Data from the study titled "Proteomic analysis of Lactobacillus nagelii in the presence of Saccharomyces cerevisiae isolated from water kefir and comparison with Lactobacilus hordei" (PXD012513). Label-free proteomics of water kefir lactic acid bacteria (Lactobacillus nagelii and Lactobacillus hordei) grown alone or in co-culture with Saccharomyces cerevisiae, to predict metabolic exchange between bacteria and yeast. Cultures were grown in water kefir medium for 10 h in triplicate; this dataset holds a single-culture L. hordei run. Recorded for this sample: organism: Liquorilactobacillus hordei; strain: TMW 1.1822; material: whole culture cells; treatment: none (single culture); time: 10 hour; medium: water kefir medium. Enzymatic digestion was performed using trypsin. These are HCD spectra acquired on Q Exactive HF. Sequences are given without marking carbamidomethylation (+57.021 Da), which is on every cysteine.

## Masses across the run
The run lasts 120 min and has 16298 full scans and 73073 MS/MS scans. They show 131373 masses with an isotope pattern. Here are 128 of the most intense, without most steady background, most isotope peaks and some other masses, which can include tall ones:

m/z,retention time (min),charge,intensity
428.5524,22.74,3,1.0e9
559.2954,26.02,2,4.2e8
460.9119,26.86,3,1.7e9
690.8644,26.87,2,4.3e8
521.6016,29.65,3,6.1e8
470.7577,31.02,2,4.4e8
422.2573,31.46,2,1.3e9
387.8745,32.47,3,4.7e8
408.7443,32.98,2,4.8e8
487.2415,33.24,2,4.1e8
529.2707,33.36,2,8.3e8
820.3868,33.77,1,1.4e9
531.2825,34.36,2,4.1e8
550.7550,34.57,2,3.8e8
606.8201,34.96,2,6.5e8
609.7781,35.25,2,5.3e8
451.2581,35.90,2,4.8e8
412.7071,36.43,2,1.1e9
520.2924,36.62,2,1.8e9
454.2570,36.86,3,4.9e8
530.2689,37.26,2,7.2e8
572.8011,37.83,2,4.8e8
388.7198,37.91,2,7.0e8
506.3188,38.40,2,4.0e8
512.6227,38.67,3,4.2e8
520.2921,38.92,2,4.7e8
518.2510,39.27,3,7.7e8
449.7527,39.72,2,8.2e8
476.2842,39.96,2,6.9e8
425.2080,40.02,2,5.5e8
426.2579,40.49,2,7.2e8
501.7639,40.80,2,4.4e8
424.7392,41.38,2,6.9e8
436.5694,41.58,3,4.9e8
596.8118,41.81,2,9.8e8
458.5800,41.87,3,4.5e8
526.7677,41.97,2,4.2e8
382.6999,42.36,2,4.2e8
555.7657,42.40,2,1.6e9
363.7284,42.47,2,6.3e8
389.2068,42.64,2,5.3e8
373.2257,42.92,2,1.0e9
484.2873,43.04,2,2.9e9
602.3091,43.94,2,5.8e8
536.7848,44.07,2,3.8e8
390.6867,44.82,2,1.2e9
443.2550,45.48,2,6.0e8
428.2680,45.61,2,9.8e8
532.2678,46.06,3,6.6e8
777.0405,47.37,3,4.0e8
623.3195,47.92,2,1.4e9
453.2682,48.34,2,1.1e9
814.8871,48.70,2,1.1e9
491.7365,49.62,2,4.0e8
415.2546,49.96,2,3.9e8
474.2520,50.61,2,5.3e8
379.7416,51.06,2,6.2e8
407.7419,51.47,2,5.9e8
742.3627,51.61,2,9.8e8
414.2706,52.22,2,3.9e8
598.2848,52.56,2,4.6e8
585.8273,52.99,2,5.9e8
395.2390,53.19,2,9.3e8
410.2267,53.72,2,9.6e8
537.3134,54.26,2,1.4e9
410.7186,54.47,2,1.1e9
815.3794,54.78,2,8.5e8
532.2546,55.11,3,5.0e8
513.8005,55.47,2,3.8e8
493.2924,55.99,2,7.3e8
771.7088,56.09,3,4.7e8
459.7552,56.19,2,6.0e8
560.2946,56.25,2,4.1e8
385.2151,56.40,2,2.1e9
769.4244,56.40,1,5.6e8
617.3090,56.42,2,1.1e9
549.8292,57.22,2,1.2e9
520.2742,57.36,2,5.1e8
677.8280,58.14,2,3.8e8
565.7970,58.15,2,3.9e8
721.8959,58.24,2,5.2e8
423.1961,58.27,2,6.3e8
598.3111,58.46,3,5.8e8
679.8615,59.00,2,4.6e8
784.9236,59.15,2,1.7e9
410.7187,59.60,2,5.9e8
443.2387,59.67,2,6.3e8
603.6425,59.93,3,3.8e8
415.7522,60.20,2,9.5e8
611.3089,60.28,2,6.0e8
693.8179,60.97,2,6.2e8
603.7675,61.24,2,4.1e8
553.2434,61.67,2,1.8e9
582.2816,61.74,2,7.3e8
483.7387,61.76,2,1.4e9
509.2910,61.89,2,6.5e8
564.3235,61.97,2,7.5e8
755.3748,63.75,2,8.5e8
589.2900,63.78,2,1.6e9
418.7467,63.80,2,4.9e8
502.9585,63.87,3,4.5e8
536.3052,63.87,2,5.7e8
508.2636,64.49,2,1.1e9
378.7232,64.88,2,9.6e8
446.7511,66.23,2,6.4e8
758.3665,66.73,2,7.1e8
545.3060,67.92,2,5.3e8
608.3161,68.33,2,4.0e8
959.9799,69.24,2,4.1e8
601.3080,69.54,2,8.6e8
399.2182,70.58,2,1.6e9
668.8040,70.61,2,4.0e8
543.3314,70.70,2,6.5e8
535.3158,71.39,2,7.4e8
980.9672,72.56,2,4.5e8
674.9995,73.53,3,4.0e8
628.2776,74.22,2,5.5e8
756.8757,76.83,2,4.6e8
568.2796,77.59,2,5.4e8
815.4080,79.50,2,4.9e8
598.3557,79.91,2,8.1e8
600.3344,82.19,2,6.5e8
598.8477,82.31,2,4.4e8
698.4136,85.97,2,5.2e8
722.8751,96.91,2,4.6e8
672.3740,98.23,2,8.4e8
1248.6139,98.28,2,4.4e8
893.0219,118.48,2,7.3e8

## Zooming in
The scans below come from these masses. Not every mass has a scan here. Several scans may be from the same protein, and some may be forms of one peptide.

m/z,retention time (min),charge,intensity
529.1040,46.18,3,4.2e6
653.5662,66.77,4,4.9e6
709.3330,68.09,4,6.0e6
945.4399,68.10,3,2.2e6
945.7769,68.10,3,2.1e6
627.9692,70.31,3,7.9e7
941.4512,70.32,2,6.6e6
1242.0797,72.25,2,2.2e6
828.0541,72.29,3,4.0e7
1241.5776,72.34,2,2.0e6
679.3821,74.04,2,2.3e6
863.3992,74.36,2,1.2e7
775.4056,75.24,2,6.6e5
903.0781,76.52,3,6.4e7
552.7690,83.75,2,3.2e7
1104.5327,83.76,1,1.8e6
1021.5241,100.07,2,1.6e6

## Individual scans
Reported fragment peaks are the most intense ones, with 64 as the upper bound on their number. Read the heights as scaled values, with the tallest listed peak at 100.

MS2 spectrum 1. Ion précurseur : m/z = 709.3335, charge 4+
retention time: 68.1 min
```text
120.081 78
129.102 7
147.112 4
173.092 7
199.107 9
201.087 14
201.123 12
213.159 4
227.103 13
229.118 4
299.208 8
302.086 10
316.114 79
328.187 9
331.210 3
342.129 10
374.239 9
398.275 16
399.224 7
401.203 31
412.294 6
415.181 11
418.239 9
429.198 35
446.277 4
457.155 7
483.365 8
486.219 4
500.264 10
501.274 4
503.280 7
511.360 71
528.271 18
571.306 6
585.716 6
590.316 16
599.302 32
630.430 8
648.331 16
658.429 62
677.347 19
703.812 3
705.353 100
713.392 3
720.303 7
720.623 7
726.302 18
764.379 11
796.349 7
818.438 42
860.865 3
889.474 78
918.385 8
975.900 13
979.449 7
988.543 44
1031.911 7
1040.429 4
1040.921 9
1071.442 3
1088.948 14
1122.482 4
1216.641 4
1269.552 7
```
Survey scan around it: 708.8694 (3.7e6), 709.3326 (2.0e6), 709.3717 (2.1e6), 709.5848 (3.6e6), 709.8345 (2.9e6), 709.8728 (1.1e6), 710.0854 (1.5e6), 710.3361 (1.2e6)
Sequence: KAVVIFPEDDEGQHFDENSSSENLK
Probability: 99%
Fragment annotation:
m/z 120.08: F immonium
m/z 511.36: b5
m/z 658.43: b6
m/z 677.35: y6
m/z 726.30: y19(3+)
m/z 590.32: y5
m/z 398.28: b4
m/z 1088.95: y19(2+)
m/z 975.90: y17(2+)
m/z 764.38: y7
m/z 342.13: int(PED)
m/z 374.24: y3
m/z 1040.92: y18(2+) iso1
m/z 630.43: a6
m/z 299.21: b3
m/z 483.37: a5
m/z 918.39: y16(2+)
m/z 457.16: int(PEDD)
m/z 129.10: y1-18
m/z 503.28: y4
m/z 1269.55: y11
m/z 796.35: y14(2+)
m/z 1031.91: y18-17(2+)
m/z 147.11: y1
m/z 1040.43: y18(2+)
m/z 1122.48: y10
m/z 860.87: y15(2+)
m/z 703.81: y12(2+)

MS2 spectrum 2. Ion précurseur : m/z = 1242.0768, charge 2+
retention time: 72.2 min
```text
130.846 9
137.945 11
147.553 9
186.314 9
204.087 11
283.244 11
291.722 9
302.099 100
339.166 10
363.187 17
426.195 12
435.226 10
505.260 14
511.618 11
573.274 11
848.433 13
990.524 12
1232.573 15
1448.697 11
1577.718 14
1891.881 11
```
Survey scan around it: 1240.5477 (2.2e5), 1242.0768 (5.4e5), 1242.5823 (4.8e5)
Sequence: EVQSFSNIEVEDDKVEEAASEK as its M+1 isotope
Probability: 90%
Fragment annotation:
m/z 363.19: y3
m/z 1232.57: precursor-18(2+)
m/z 1577.72: y14
m/z 505.26: y5
m/z 426.20: b4-18
m/z 990.52: y9
m/z 1448.70: y13
m/z 573.27: b5-18
m/z 1891.88: y17
m/z 339.17: b3-18

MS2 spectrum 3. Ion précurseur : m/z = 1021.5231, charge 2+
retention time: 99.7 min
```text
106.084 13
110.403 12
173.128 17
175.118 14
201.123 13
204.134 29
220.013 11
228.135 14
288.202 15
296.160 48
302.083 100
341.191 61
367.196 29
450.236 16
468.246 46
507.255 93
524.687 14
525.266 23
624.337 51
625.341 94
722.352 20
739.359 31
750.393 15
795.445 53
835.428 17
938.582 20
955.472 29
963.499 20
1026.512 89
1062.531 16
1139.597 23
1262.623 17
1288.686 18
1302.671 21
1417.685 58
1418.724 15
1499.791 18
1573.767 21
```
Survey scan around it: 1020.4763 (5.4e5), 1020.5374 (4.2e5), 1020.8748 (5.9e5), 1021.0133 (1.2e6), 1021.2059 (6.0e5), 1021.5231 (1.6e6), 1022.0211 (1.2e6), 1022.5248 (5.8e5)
Sequence: no peptide assigned

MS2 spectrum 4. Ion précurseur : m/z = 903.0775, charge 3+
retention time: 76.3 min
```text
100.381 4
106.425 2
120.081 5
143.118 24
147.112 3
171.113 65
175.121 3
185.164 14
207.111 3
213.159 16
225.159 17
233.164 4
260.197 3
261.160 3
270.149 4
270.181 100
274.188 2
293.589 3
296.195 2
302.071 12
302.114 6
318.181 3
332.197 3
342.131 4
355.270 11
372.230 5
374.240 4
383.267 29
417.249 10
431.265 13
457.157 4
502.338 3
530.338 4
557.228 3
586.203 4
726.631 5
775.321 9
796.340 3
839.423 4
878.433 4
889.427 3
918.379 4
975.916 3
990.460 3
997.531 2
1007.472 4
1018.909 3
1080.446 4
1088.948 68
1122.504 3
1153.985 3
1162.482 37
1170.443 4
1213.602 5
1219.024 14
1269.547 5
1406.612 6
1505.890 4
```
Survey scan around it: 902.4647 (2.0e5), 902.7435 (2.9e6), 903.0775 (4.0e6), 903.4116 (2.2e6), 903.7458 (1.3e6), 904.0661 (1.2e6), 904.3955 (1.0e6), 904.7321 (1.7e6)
Sequence: AVVIFPEDDEGQHFDENSSSENLK as its M+1 isotope
Probability: 99%
Fragment annotation:
m/z 270.18: b3
m/z 1088.95: y19(2+)
m/z 171.11: b2
m/z 1162.48: y20(2+)
m/z 383.27: b4
m/z 143.12: a2
m/z 213.16: int(VI)
m/z 1219.02: y21(2+)
m/z 185.16: int(VI-28)
m/z 355.27: a4
m/z 1406.61: y12
m/z 120.08: F immonium
m/z 1269.55: y11
m/z 374.24: y3
m/z 1080.45: y19-17(2+)
m/z 233.16: int(IF-28)
m/z 918.38: y16(2+)
m/z 586.20: int(PEDDE)
m/z 878.43: y8
m/z 530.34: b5
m/z 342.13: int(PED)
m/z 457.16: int(PEDD)
m/z 1007.47: y9
m/z 1153.99: y20-17(2+)
m/z 502.34: a5
m/z 975.92: y17(2+)
m/z 147.11: y1
m/z 260.20: y2
m/z 1122.50: y10
m/z 796.34: y14(2+)
m/z 261.16: int(IF)

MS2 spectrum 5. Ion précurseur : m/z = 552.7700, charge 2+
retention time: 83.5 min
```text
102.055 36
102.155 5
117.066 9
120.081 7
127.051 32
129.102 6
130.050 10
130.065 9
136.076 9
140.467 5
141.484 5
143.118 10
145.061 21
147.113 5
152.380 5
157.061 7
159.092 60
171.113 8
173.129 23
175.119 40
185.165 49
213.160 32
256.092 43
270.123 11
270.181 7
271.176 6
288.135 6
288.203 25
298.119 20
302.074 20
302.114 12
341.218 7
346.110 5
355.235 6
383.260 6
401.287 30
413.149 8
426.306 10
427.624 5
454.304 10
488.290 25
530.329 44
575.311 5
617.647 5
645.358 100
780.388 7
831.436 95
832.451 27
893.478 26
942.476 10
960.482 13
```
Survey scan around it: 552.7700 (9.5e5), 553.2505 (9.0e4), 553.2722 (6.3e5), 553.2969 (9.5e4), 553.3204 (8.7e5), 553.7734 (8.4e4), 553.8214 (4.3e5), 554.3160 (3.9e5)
Sequence: GSEWDEILR
Probability: 99%
Fragment annotation:
m/z 645.36: y5
m/z 831.44: y6
m/z 159.09: W immonium
m/z 530.33: y4
m/z 256.09: b3-18
m/z 175.12: y1
m/z 102.06: E immonium
m/z 127.05: b2-18
m/z 401.29: y3
m/z 288.20: y2
m/z 145.06: b2
m/z 960.48: y7
m/z 302.11: int(WD)
m/z 942.48: y7-18
m/z 117.07: a2
m/z 271.18: y2-17

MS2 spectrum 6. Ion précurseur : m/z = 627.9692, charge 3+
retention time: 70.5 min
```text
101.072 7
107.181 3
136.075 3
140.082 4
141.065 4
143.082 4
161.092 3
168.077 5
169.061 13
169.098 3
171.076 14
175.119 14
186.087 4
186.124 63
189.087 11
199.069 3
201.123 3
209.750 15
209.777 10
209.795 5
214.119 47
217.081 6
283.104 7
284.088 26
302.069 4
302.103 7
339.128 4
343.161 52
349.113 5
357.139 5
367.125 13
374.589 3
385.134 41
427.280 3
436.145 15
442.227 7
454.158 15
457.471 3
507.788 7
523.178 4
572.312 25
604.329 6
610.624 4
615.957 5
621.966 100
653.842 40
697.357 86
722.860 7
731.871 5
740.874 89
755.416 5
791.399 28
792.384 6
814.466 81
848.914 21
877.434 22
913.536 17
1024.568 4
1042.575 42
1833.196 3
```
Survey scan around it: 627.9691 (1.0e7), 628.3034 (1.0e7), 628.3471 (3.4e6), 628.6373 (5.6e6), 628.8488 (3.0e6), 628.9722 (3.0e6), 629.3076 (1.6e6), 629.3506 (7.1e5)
Sequence: QGDTSSYEEIQEAIRR
Probability: 99%
Fragment annotation:
m/z 621.97: precursor-18(3+)
m/z 740.87: y12(2+)
m/z 697.36: y11(2+)
m/z 385.13: b4-17
m/z 653.84: y10(2+)
m/z 791.40: y13(2+)
m/z 284.09: b3-17
m/z 572.31: y9(2+)
m/z 848.91: y14(2+)
m/z 171.08: int(TS-18)
m/z 175.12: y1
m/z 169.06: b2-17
m/z 189.09: int(TS)
m/z 507.79: y8(2+)
m/z 283.10: b3-18
m/z 101.07: a1
m/z 217.08: int(DT)
m/z 168.08: b2-18
m/z 755.42: y6-17
m/z 731.87: y12-18(2+)
m/z 186.09: b2
m/z 427.28: y3-17
m/z 161.09: int(TS-28)
m/z 136.08: Y immonium
Probably co-isolated: NVEVPISQLEK [z=2] - b2 214.12, b3 343.16, b4 442.23, y5 604.33, y7 814.47, y8 913.54, y9 1042.58

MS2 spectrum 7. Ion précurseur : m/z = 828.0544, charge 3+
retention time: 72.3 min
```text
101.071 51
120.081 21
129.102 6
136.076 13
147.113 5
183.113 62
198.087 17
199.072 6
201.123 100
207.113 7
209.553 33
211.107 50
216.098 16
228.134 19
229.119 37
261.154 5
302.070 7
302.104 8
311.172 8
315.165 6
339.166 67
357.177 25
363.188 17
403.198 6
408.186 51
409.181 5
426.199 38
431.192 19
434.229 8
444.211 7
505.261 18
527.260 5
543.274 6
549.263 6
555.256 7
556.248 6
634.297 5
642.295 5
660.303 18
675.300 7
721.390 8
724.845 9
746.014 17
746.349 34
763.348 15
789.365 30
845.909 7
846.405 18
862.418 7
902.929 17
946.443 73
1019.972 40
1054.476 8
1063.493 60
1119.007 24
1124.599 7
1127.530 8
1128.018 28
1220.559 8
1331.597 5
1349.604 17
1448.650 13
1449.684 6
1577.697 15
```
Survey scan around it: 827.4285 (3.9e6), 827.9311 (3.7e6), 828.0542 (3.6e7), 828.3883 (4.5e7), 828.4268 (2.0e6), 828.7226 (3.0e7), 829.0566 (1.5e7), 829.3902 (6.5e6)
Sequence: EVQSFSNIEVEDDKVEEAASEK
Probability: 99%
Fragment annotation:
m/z 201.12: a2
m/z 946.44: y17(2+)
m/z 339.17: b3-18
m/z 1063.49: y19(2+)
m/z 101.07: Q immonium
m/z 211.11: b2-18
m/z 1019.97: y18(2+)
m/z 426.20: b4-18
m/z 229.12: b2
m/z 789.37: y14(2+)
m/z 357.18: b3
m/z 1119.01: y20-17(2+)
m/z 120.08: F immonium
m/z 228.13: int(VQ)
m/z 505.26: y5
m/z 660.30: b6-18
m/z 902.93: y16(2+)
m/z 1349.60: y12
m/z 363.19: y3
m/z 198.09: int(QS-18)
m/z 216.10: int(QS)
m/z 763.35: y7
m/z 1577.70: y14
m/z 1448.65: y13
m/z 724.85: y13(2+)
m/z 1127.53: y20(2+)
m/z 434.23: y4
m/z 1220.56: y11
m/z 1054.48: y19-18(2+)
m/z 444.21: b4
m/z 675.30: y12(2+)
m/z 845.91: y15(2+)
m/z 862.42: y8
m/z 129.10: y1-18
m/z 315.17: int(VQS)
m/z 147.11: y1
m/z 634.30: y6
m/z 1331.60: y12-18

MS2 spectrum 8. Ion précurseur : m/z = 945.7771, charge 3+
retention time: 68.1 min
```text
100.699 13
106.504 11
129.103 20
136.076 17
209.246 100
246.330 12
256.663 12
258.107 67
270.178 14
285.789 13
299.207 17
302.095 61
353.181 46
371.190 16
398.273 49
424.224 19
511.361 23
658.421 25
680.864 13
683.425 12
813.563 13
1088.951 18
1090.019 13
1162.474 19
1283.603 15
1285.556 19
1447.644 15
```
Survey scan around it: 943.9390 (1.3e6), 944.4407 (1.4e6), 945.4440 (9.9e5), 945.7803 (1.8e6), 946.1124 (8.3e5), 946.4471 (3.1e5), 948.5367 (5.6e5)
Sequence: KAVVIFPEDDEGQHFDENSSSENLK as its M+1 isotope
Probability: 60%
Fragment annotation:
m/z 302.10: int(DEG)
m/z 398.27: b4
m/z 658.42: b6
m/z 511.36: b5
m/z 129.10: y1-18
m/z 1162.47: y20(2+)
m/z 1088.95: y19(2+)
m/z 299.21: b3
m/z 1283.60: b12-17
m/z 270.18: int(AVV)

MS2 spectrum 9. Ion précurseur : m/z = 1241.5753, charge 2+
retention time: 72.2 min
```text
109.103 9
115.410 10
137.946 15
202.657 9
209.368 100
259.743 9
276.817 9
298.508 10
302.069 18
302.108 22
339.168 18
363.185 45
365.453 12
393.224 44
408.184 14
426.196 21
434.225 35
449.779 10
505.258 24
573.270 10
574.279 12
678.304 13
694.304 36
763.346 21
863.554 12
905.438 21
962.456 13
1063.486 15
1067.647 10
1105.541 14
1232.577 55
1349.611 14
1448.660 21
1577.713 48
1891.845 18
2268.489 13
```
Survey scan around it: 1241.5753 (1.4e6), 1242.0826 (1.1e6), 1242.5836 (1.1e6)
Same neutral mass as scan 7, at another charge and at about the same time. Recurring here: that scan's y3, y4, y5, y7, y12, y13, y14 and y19(2+).
Sequence: EVQSFSNIEVEDDKVEEAASEK
Probability: 99%
Fragment annotation:
m/z 1232.58: precursor-18(2+)
m/z 1577.71: y14
m/z 363.19: y3
m/z 434.23: y4
m/z 505.26: y5
m/z 763.35: y7
m/z 905.44: b8
m/z 426.20: b4-18
m/z 1448.66: y13
m/z 339.17: b3-18
m/z 1891.85: y17
m/z 1063.49: y19(2+)
m/z 1349.61: y12
m/z 1105.54: y10
m/z 678.30: b6
m/z 573.27: b5-18

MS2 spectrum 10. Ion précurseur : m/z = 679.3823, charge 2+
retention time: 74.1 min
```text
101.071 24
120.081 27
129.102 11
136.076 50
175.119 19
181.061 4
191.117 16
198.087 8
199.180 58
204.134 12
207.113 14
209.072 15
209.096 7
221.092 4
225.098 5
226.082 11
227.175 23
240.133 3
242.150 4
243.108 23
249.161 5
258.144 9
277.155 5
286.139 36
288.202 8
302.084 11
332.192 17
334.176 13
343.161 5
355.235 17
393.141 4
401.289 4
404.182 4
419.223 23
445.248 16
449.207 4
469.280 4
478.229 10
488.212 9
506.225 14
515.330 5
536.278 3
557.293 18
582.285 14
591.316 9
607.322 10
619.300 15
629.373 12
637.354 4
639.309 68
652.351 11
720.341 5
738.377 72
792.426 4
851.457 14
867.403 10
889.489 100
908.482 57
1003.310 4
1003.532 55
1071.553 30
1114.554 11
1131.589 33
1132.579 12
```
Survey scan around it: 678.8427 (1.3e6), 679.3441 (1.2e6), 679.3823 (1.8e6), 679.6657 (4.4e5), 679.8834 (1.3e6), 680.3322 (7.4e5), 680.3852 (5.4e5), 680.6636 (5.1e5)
Sequence: LIQNPYNNIIR
Probability: 99%
Fragment annotation:
m/z 889.49: y7
m/z 199.18: a2
m/z 1003.53: y8
m/z 136.08: Y immonium
m/z 1131.59: y9
m/z 101.07: Q immonium
m/z 227.18: b2
m/z 175.12: y1
m/z 355.24: b3
m/z 445.25: y7(2+)
m/z 629.37: y5
m/z 1114.55: y9-17
m/z 288.20: y2
m/z 515.33: y4
m/z 469.28: b4
m/z 401.29: y3
Probably co-isolated: GDIYGIVGYSGAGK [z=2] - y2 204.13, b3 286.14, y4 332.19, y5 419.22, b5 506.23, y6 582.29, y7 639.31, y8 738.38, y9 851.46, y10 908.48, y11 1071.55

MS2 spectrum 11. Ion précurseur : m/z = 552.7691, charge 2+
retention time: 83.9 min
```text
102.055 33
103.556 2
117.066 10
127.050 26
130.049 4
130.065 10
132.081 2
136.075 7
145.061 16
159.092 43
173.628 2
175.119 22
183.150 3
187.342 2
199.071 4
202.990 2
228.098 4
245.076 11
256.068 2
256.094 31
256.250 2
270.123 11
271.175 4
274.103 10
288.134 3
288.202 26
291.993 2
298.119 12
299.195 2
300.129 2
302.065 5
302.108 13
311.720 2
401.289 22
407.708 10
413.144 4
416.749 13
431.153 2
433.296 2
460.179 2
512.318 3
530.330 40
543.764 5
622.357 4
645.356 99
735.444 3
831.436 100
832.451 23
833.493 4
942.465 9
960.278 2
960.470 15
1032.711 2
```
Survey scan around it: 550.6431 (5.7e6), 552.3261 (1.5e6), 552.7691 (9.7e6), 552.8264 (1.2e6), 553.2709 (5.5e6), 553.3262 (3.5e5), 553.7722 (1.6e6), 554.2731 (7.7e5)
The same precursor as scan 5 and at about the same time. Recurring here: scan 5's b2, y1, y2, y3, y4, y5, y6 and y7.
Sequence: GSEWDEILR
Probability: 99%
Fragment annotation:
m/z 831.44: y6
m/z 645.36: y5
m/z 159.09: W immonium
m/z 530.33: y4
m/z 102.06: E immonium
m/z 256.09: b3-18
m/z 288.20: y2
m/z 127.05: b2-18
m/z 401.29: y3
m/z 175.12: y1
m/z 145.06: b2
m/z 960.47: y7
m/z 245.08: int(DE)
m/z 274.10: b3
m/z 407.71: y6-17(2+)
m/z 117.07: a2
m/z 942.47: y7-18
m/z 543.76: precursor-18(2+)
m/z 271.18: y2-17
m/z 413.14: int(EWD-18)
m/z 512.32: y4-18
m/z 431.15: int(EWD)
m/z 460.18: b4

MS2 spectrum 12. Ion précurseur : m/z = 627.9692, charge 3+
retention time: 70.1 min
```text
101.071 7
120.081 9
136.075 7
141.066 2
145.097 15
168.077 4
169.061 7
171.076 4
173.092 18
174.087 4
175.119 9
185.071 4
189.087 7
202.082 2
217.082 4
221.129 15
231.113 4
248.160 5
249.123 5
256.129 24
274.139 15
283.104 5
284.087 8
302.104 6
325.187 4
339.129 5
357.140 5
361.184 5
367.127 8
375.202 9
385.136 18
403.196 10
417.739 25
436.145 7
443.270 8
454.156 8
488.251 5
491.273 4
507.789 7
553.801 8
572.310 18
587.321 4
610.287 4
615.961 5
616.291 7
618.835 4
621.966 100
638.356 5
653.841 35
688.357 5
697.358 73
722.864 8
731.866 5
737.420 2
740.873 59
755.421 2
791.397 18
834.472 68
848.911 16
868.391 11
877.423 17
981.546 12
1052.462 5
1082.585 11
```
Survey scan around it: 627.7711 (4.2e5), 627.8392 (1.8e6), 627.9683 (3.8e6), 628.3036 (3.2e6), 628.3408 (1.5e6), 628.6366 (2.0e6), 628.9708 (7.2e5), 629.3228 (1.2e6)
Same precursor as scan 6 and at about the same time. Shared peaks include that scan's y1, y8(2+), y9(2+), y10(2+), y11(2+), y12(2+), y13(2+) and y14(2+).
Sequence: QGDTSSYEEIQEAIRR
Probability: 99%
Fragment annotation:
m/z 621.97: precursor-18(3+)
m/z 697.36: y11(2+)
m/z 740.87: y12(2+)
m/z 653.84: y10(2+)
m/z 385.14: b4-17
m/z 791.40: y13(2+)
m/z 572.31: y9(2+)
m/z 877.42: y15(2+)
m/z 848.91: y14(2+)
m/z 175.12: y1
m/z 284.09: b3-17
m/z 443.27: y7(2+)
m/z 507.79: y8(2+)
m/z 136.08: Y immonium
m/z 189.09: int(TS)
m/z 101.07: a1
m/z 169.06: b2-17
m/z 688.36: y11-18(2+)
m/z 283.10: b3-18
m/z 731.87: y12-18(2+)
m/z 217.08: int(DT)
m/z 168.08: b2-18
m/z 171.08: int(TS-18)
m/z 755.42: y6-17
Probably co-isolated: TATFPVQYVTK [z=2] - b2 173.09, y2 248.16, b3 274.14, y6 737.42, y7 834.47, y8 981.55, y9 1082.59

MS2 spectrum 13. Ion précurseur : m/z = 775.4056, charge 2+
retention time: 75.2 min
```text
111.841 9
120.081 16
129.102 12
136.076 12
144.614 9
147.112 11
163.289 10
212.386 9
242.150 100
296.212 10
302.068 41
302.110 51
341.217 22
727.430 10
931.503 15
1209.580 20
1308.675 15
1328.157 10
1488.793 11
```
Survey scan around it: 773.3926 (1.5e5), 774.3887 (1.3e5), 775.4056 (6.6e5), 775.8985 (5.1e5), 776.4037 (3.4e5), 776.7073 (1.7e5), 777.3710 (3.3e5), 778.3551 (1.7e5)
Sequence: LQVMM(ox)ESQLEVVK
Probability: 40%
Other possibilities: LQVM(ox)MESQLEVVK - 20%
The doubt is over which residue is modified.
Fragment annotation, assuming the first:
m/z 242.15: b2
m/z 341.22: b3
m/z 1209.58: y10
m/z 931.50: y8
m/z 129.10: y1-18
m/z 147.11: y1

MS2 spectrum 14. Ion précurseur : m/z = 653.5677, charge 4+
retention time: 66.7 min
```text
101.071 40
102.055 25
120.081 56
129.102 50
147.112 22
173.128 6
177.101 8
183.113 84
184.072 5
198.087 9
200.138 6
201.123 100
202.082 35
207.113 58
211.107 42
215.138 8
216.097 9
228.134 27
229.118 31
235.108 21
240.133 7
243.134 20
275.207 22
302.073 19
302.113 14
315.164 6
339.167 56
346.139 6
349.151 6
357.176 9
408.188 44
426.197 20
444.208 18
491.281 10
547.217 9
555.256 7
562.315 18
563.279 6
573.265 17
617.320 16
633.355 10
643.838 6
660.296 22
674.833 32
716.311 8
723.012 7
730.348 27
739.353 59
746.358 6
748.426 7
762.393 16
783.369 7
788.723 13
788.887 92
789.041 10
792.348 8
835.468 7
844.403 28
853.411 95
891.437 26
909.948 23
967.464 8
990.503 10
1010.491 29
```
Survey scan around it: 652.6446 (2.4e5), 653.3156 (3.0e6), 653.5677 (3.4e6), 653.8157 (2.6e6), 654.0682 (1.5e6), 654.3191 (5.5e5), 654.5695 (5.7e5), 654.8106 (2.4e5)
Sequence: EVQSFSNIEVEDDKVEEAASEKK as its M+1 isotope
Probability: 99%
Fragment annotation:
m/z 201.12: a2
m/z 853.41: y15(2+)
m/z 788.89: y14(2+)
m/z 739.35: y13(2+)
m/z 207.11: int(SF-28)
m/z 339.17: b3-18
m/z 120.08: F immonium
m/z 129.10: y1-18
m/z 211.11: b2-18
m/z 101.07: Q immonium
m/z 202.08: int(SN)
m/z 674.83: y12(2+)
m/z 229.12: b2
m/z 1010.49: y18(2+)
m/z 844.40: y15-18(2+)
m/z 730.35: y13-18(2+)
m/z 228.13: int(VQ)
m/z 891.44: y8
m/z 102.06: a1
m/z 909.95: y16(2+)
m/z 275.21: y2
m/z 660.30: b6-18
m/z 147.11: y1
m/z 235.11: int(SF)
m/z 426.20: b4-18
m/z 243.13: int(IE)
m/z 444.21: b4
m/z 562.32: y5
m/z 573.27: b5-18
m/z 762.39: y7
m/z 617.32: y11(2+)
m/z 491.28: y4
m/z 633.36: y6
m/z 990.50: y9
m/z 216.10: int(QS)
m/z 357.18: b3
m/z 198.09: int(QS-18)
m/z 215.14: int(IE-28)
m/z 792.35: b7
m/z 723.01: y19(3+)
m/z 315.16: int(VQS)
m/z 200.14: int(VQ-28)
m/z 349.15: int(FSN)
m/z 184.07: int(SN-18)

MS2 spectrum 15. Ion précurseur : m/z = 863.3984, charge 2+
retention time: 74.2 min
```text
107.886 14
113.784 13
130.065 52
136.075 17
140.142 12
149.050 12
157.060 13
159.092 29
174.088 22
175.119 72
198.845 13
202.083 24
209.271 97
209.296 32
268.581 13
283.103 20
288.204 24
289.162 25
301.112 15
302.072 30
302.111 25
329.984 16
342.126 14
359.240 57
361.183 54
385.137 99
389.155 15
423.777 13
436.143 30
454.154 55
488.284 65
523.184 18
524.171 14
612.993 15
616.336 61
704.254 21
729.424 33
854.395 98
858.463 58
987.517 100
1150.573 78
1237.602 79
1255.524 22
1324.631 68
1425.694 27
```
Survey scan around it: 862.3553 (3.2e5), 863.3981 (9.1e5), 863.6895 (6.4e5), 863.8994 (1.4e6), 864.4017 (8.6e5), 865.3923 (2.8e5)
Sequence: QGDTSSYEEIQEAIR
Probability: 99%
Fragment annotation:
m/z 987.52: y8
m/z 385.14: b4-17
m/z 854.40: precursor-18(2+)
m/z 1237.60: y10
m/z 1150.57: y9
m/z 175.12: y1
m/z 1324.63: y11
m/z 488.28: y4
m/z 616.34: y5
m/z 858.46: y7
m/z 359.24: y3
m/z 729.42: y6
m/z 1425.69: y12
m/z 288.20: y2
m/z 283.10: b3-18
m/z 136.08: Y immonium
m/z 301.11: b3

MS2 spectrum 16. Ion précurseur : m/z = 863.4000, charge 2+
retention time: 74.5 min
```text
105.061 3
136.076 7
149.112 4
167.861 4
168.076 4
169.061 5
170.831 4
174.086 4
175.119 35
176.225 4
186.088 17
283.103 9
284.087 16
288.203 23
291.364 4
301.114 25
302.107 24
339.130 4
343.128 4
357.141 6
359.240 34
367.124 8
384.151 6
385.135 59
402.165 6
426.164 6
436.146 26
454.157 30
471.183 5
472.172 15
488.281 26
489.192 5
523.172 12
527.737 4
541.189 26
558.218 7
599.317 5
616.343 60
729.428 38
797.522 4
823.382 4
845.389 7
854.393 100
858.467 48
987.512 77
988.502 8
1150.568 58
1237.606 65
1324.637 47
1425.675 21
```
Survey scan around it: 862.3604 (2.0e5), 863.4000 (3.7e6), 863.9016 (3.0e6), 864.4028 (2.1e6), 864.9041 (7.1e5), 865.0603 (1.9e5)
Same precursor as scan 15 and at about the same time. Shared peaks include scan 15's y5, y6, y7, y8, y9, y10, y11 and y12.
Sequence: QGDTSSYEEIQEAIR
Probability: 99%
Fragment annotation:
m/z 854.39: precursor-18(2+)
m/z 987.51: y8
m/z 1237.61: y10
m/z 616.34: y5
m/z 385.14: b4-17
m/z 1150.57: y9
m/z 858.47: y7
m/z 1324.64: y11
m/z 729.43: y6
m/z 175.12: y1
m/z 359.24: y3
m/z 488.28: y4
m/z 301.11: b3
m/z 288.20: y2
m/z 1425.68: y12
m/z 186.09: b2
m/z 284.09: b3-17
m/z 472.17: b5-17
m/z 283.10: b3-18
m/z 136.08: Y immonium
m/z 558.22: b6-18
m/z 402.17: b4
m/z 384.15: b4-18
m/z 169.06: b2-17
m/z 489.19: b5
m/z 471.18: b5-18
m/z 599.32: y5-17
m/z 168.08: b2-18

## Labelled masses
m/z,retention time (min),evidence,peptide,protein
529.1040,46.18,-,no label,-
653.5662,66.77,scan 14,EVQSFSNIEVEDDKVEEAASEKK as its M+1 isotope,Cell division protein DivIVA (A0A3Q8CYT3)
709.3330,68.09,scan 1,KAVVIFPEDDEGQHFDENSSSENLK,Cell division protein DivIVA (A0A3Q8CYT3)
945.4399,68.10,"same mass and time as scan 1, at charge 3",KAVVIFPEDDEGQHFDENSSSENLK,Cell division protein DivIVA (A0A3Q8CYT3)
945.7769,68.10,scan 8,KAVVIFPEDDEGQHFDENSSSENLK as its M+1 isotope (uncertain),"Cell division protein DivIVA (A0A3Q8CYT3), if the peptide is right"
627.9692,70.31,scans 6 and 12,QGDTSSYEEIQEAIRR,Cell division protein DivIVA (A0A3Q8CYT3)
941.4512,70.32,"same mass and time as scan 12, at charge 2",QGDTSSYEEIQEAIRR,Cell division protein DivIVA (A0A3Q8CYT3)
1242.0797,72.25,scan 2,EVQSFSNIEVEDDKVEEAASEK as its M+1 isotope,Cell division protein DivIVA (A0A3Q8CYT3)
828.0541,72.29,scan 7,EVQSFSNIEVEDDKVEEAASEK,Cell division protein DivIVA (A0A3Q8CYT3)
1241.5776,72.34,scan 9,EVQSFSNIEVEDDKVEEAASEK,Cell division protein DivIVA (A0A3Q8CYT3)
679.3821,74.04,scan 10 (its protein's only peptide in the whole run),LIQNPYNNIIR,Uncharacterized protein (A0A3Q8CM33) (rests on one peptide)
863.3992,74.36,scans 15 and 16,QGDTSSYEEIQEAIR,Cell division protein DivIVA (A0A3Q8CYT3)
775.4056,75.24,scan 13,LQVMM(ox)ESQLEVVK (only a guess),"Cell division protein DivIVA (A0A3Q8CYT3), if the peptide is right"
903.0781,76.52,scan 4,AVVIFPEDDEGQHFDENSSSENLK as its M+1 isotope,Cell division protein DivIVA (A0A3Q8CYT3)
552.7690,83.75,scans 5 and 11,GSEWDEILR,Cell division protein DivIVA (A0A3Q8CYT3)
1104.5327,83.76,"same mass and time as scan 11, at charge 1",GSEWDEILR,Cell division protein DivIVA (A0A3Q8CYT3)
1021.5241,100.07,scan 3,no label,-

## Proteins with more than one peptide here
- Scans 1, 2, 4, 5, 6, 7, 9, 11, 12, 14, 15 and 16: 7 peptides of Cell division protein DivIVA (BSQ49_07445, A0A3Q8CYT3, Liquorilactobacillus hordei). These scans cover residues 156-180 and 191-237 of its 237 residues. Scans 8 and 13 may belong here too.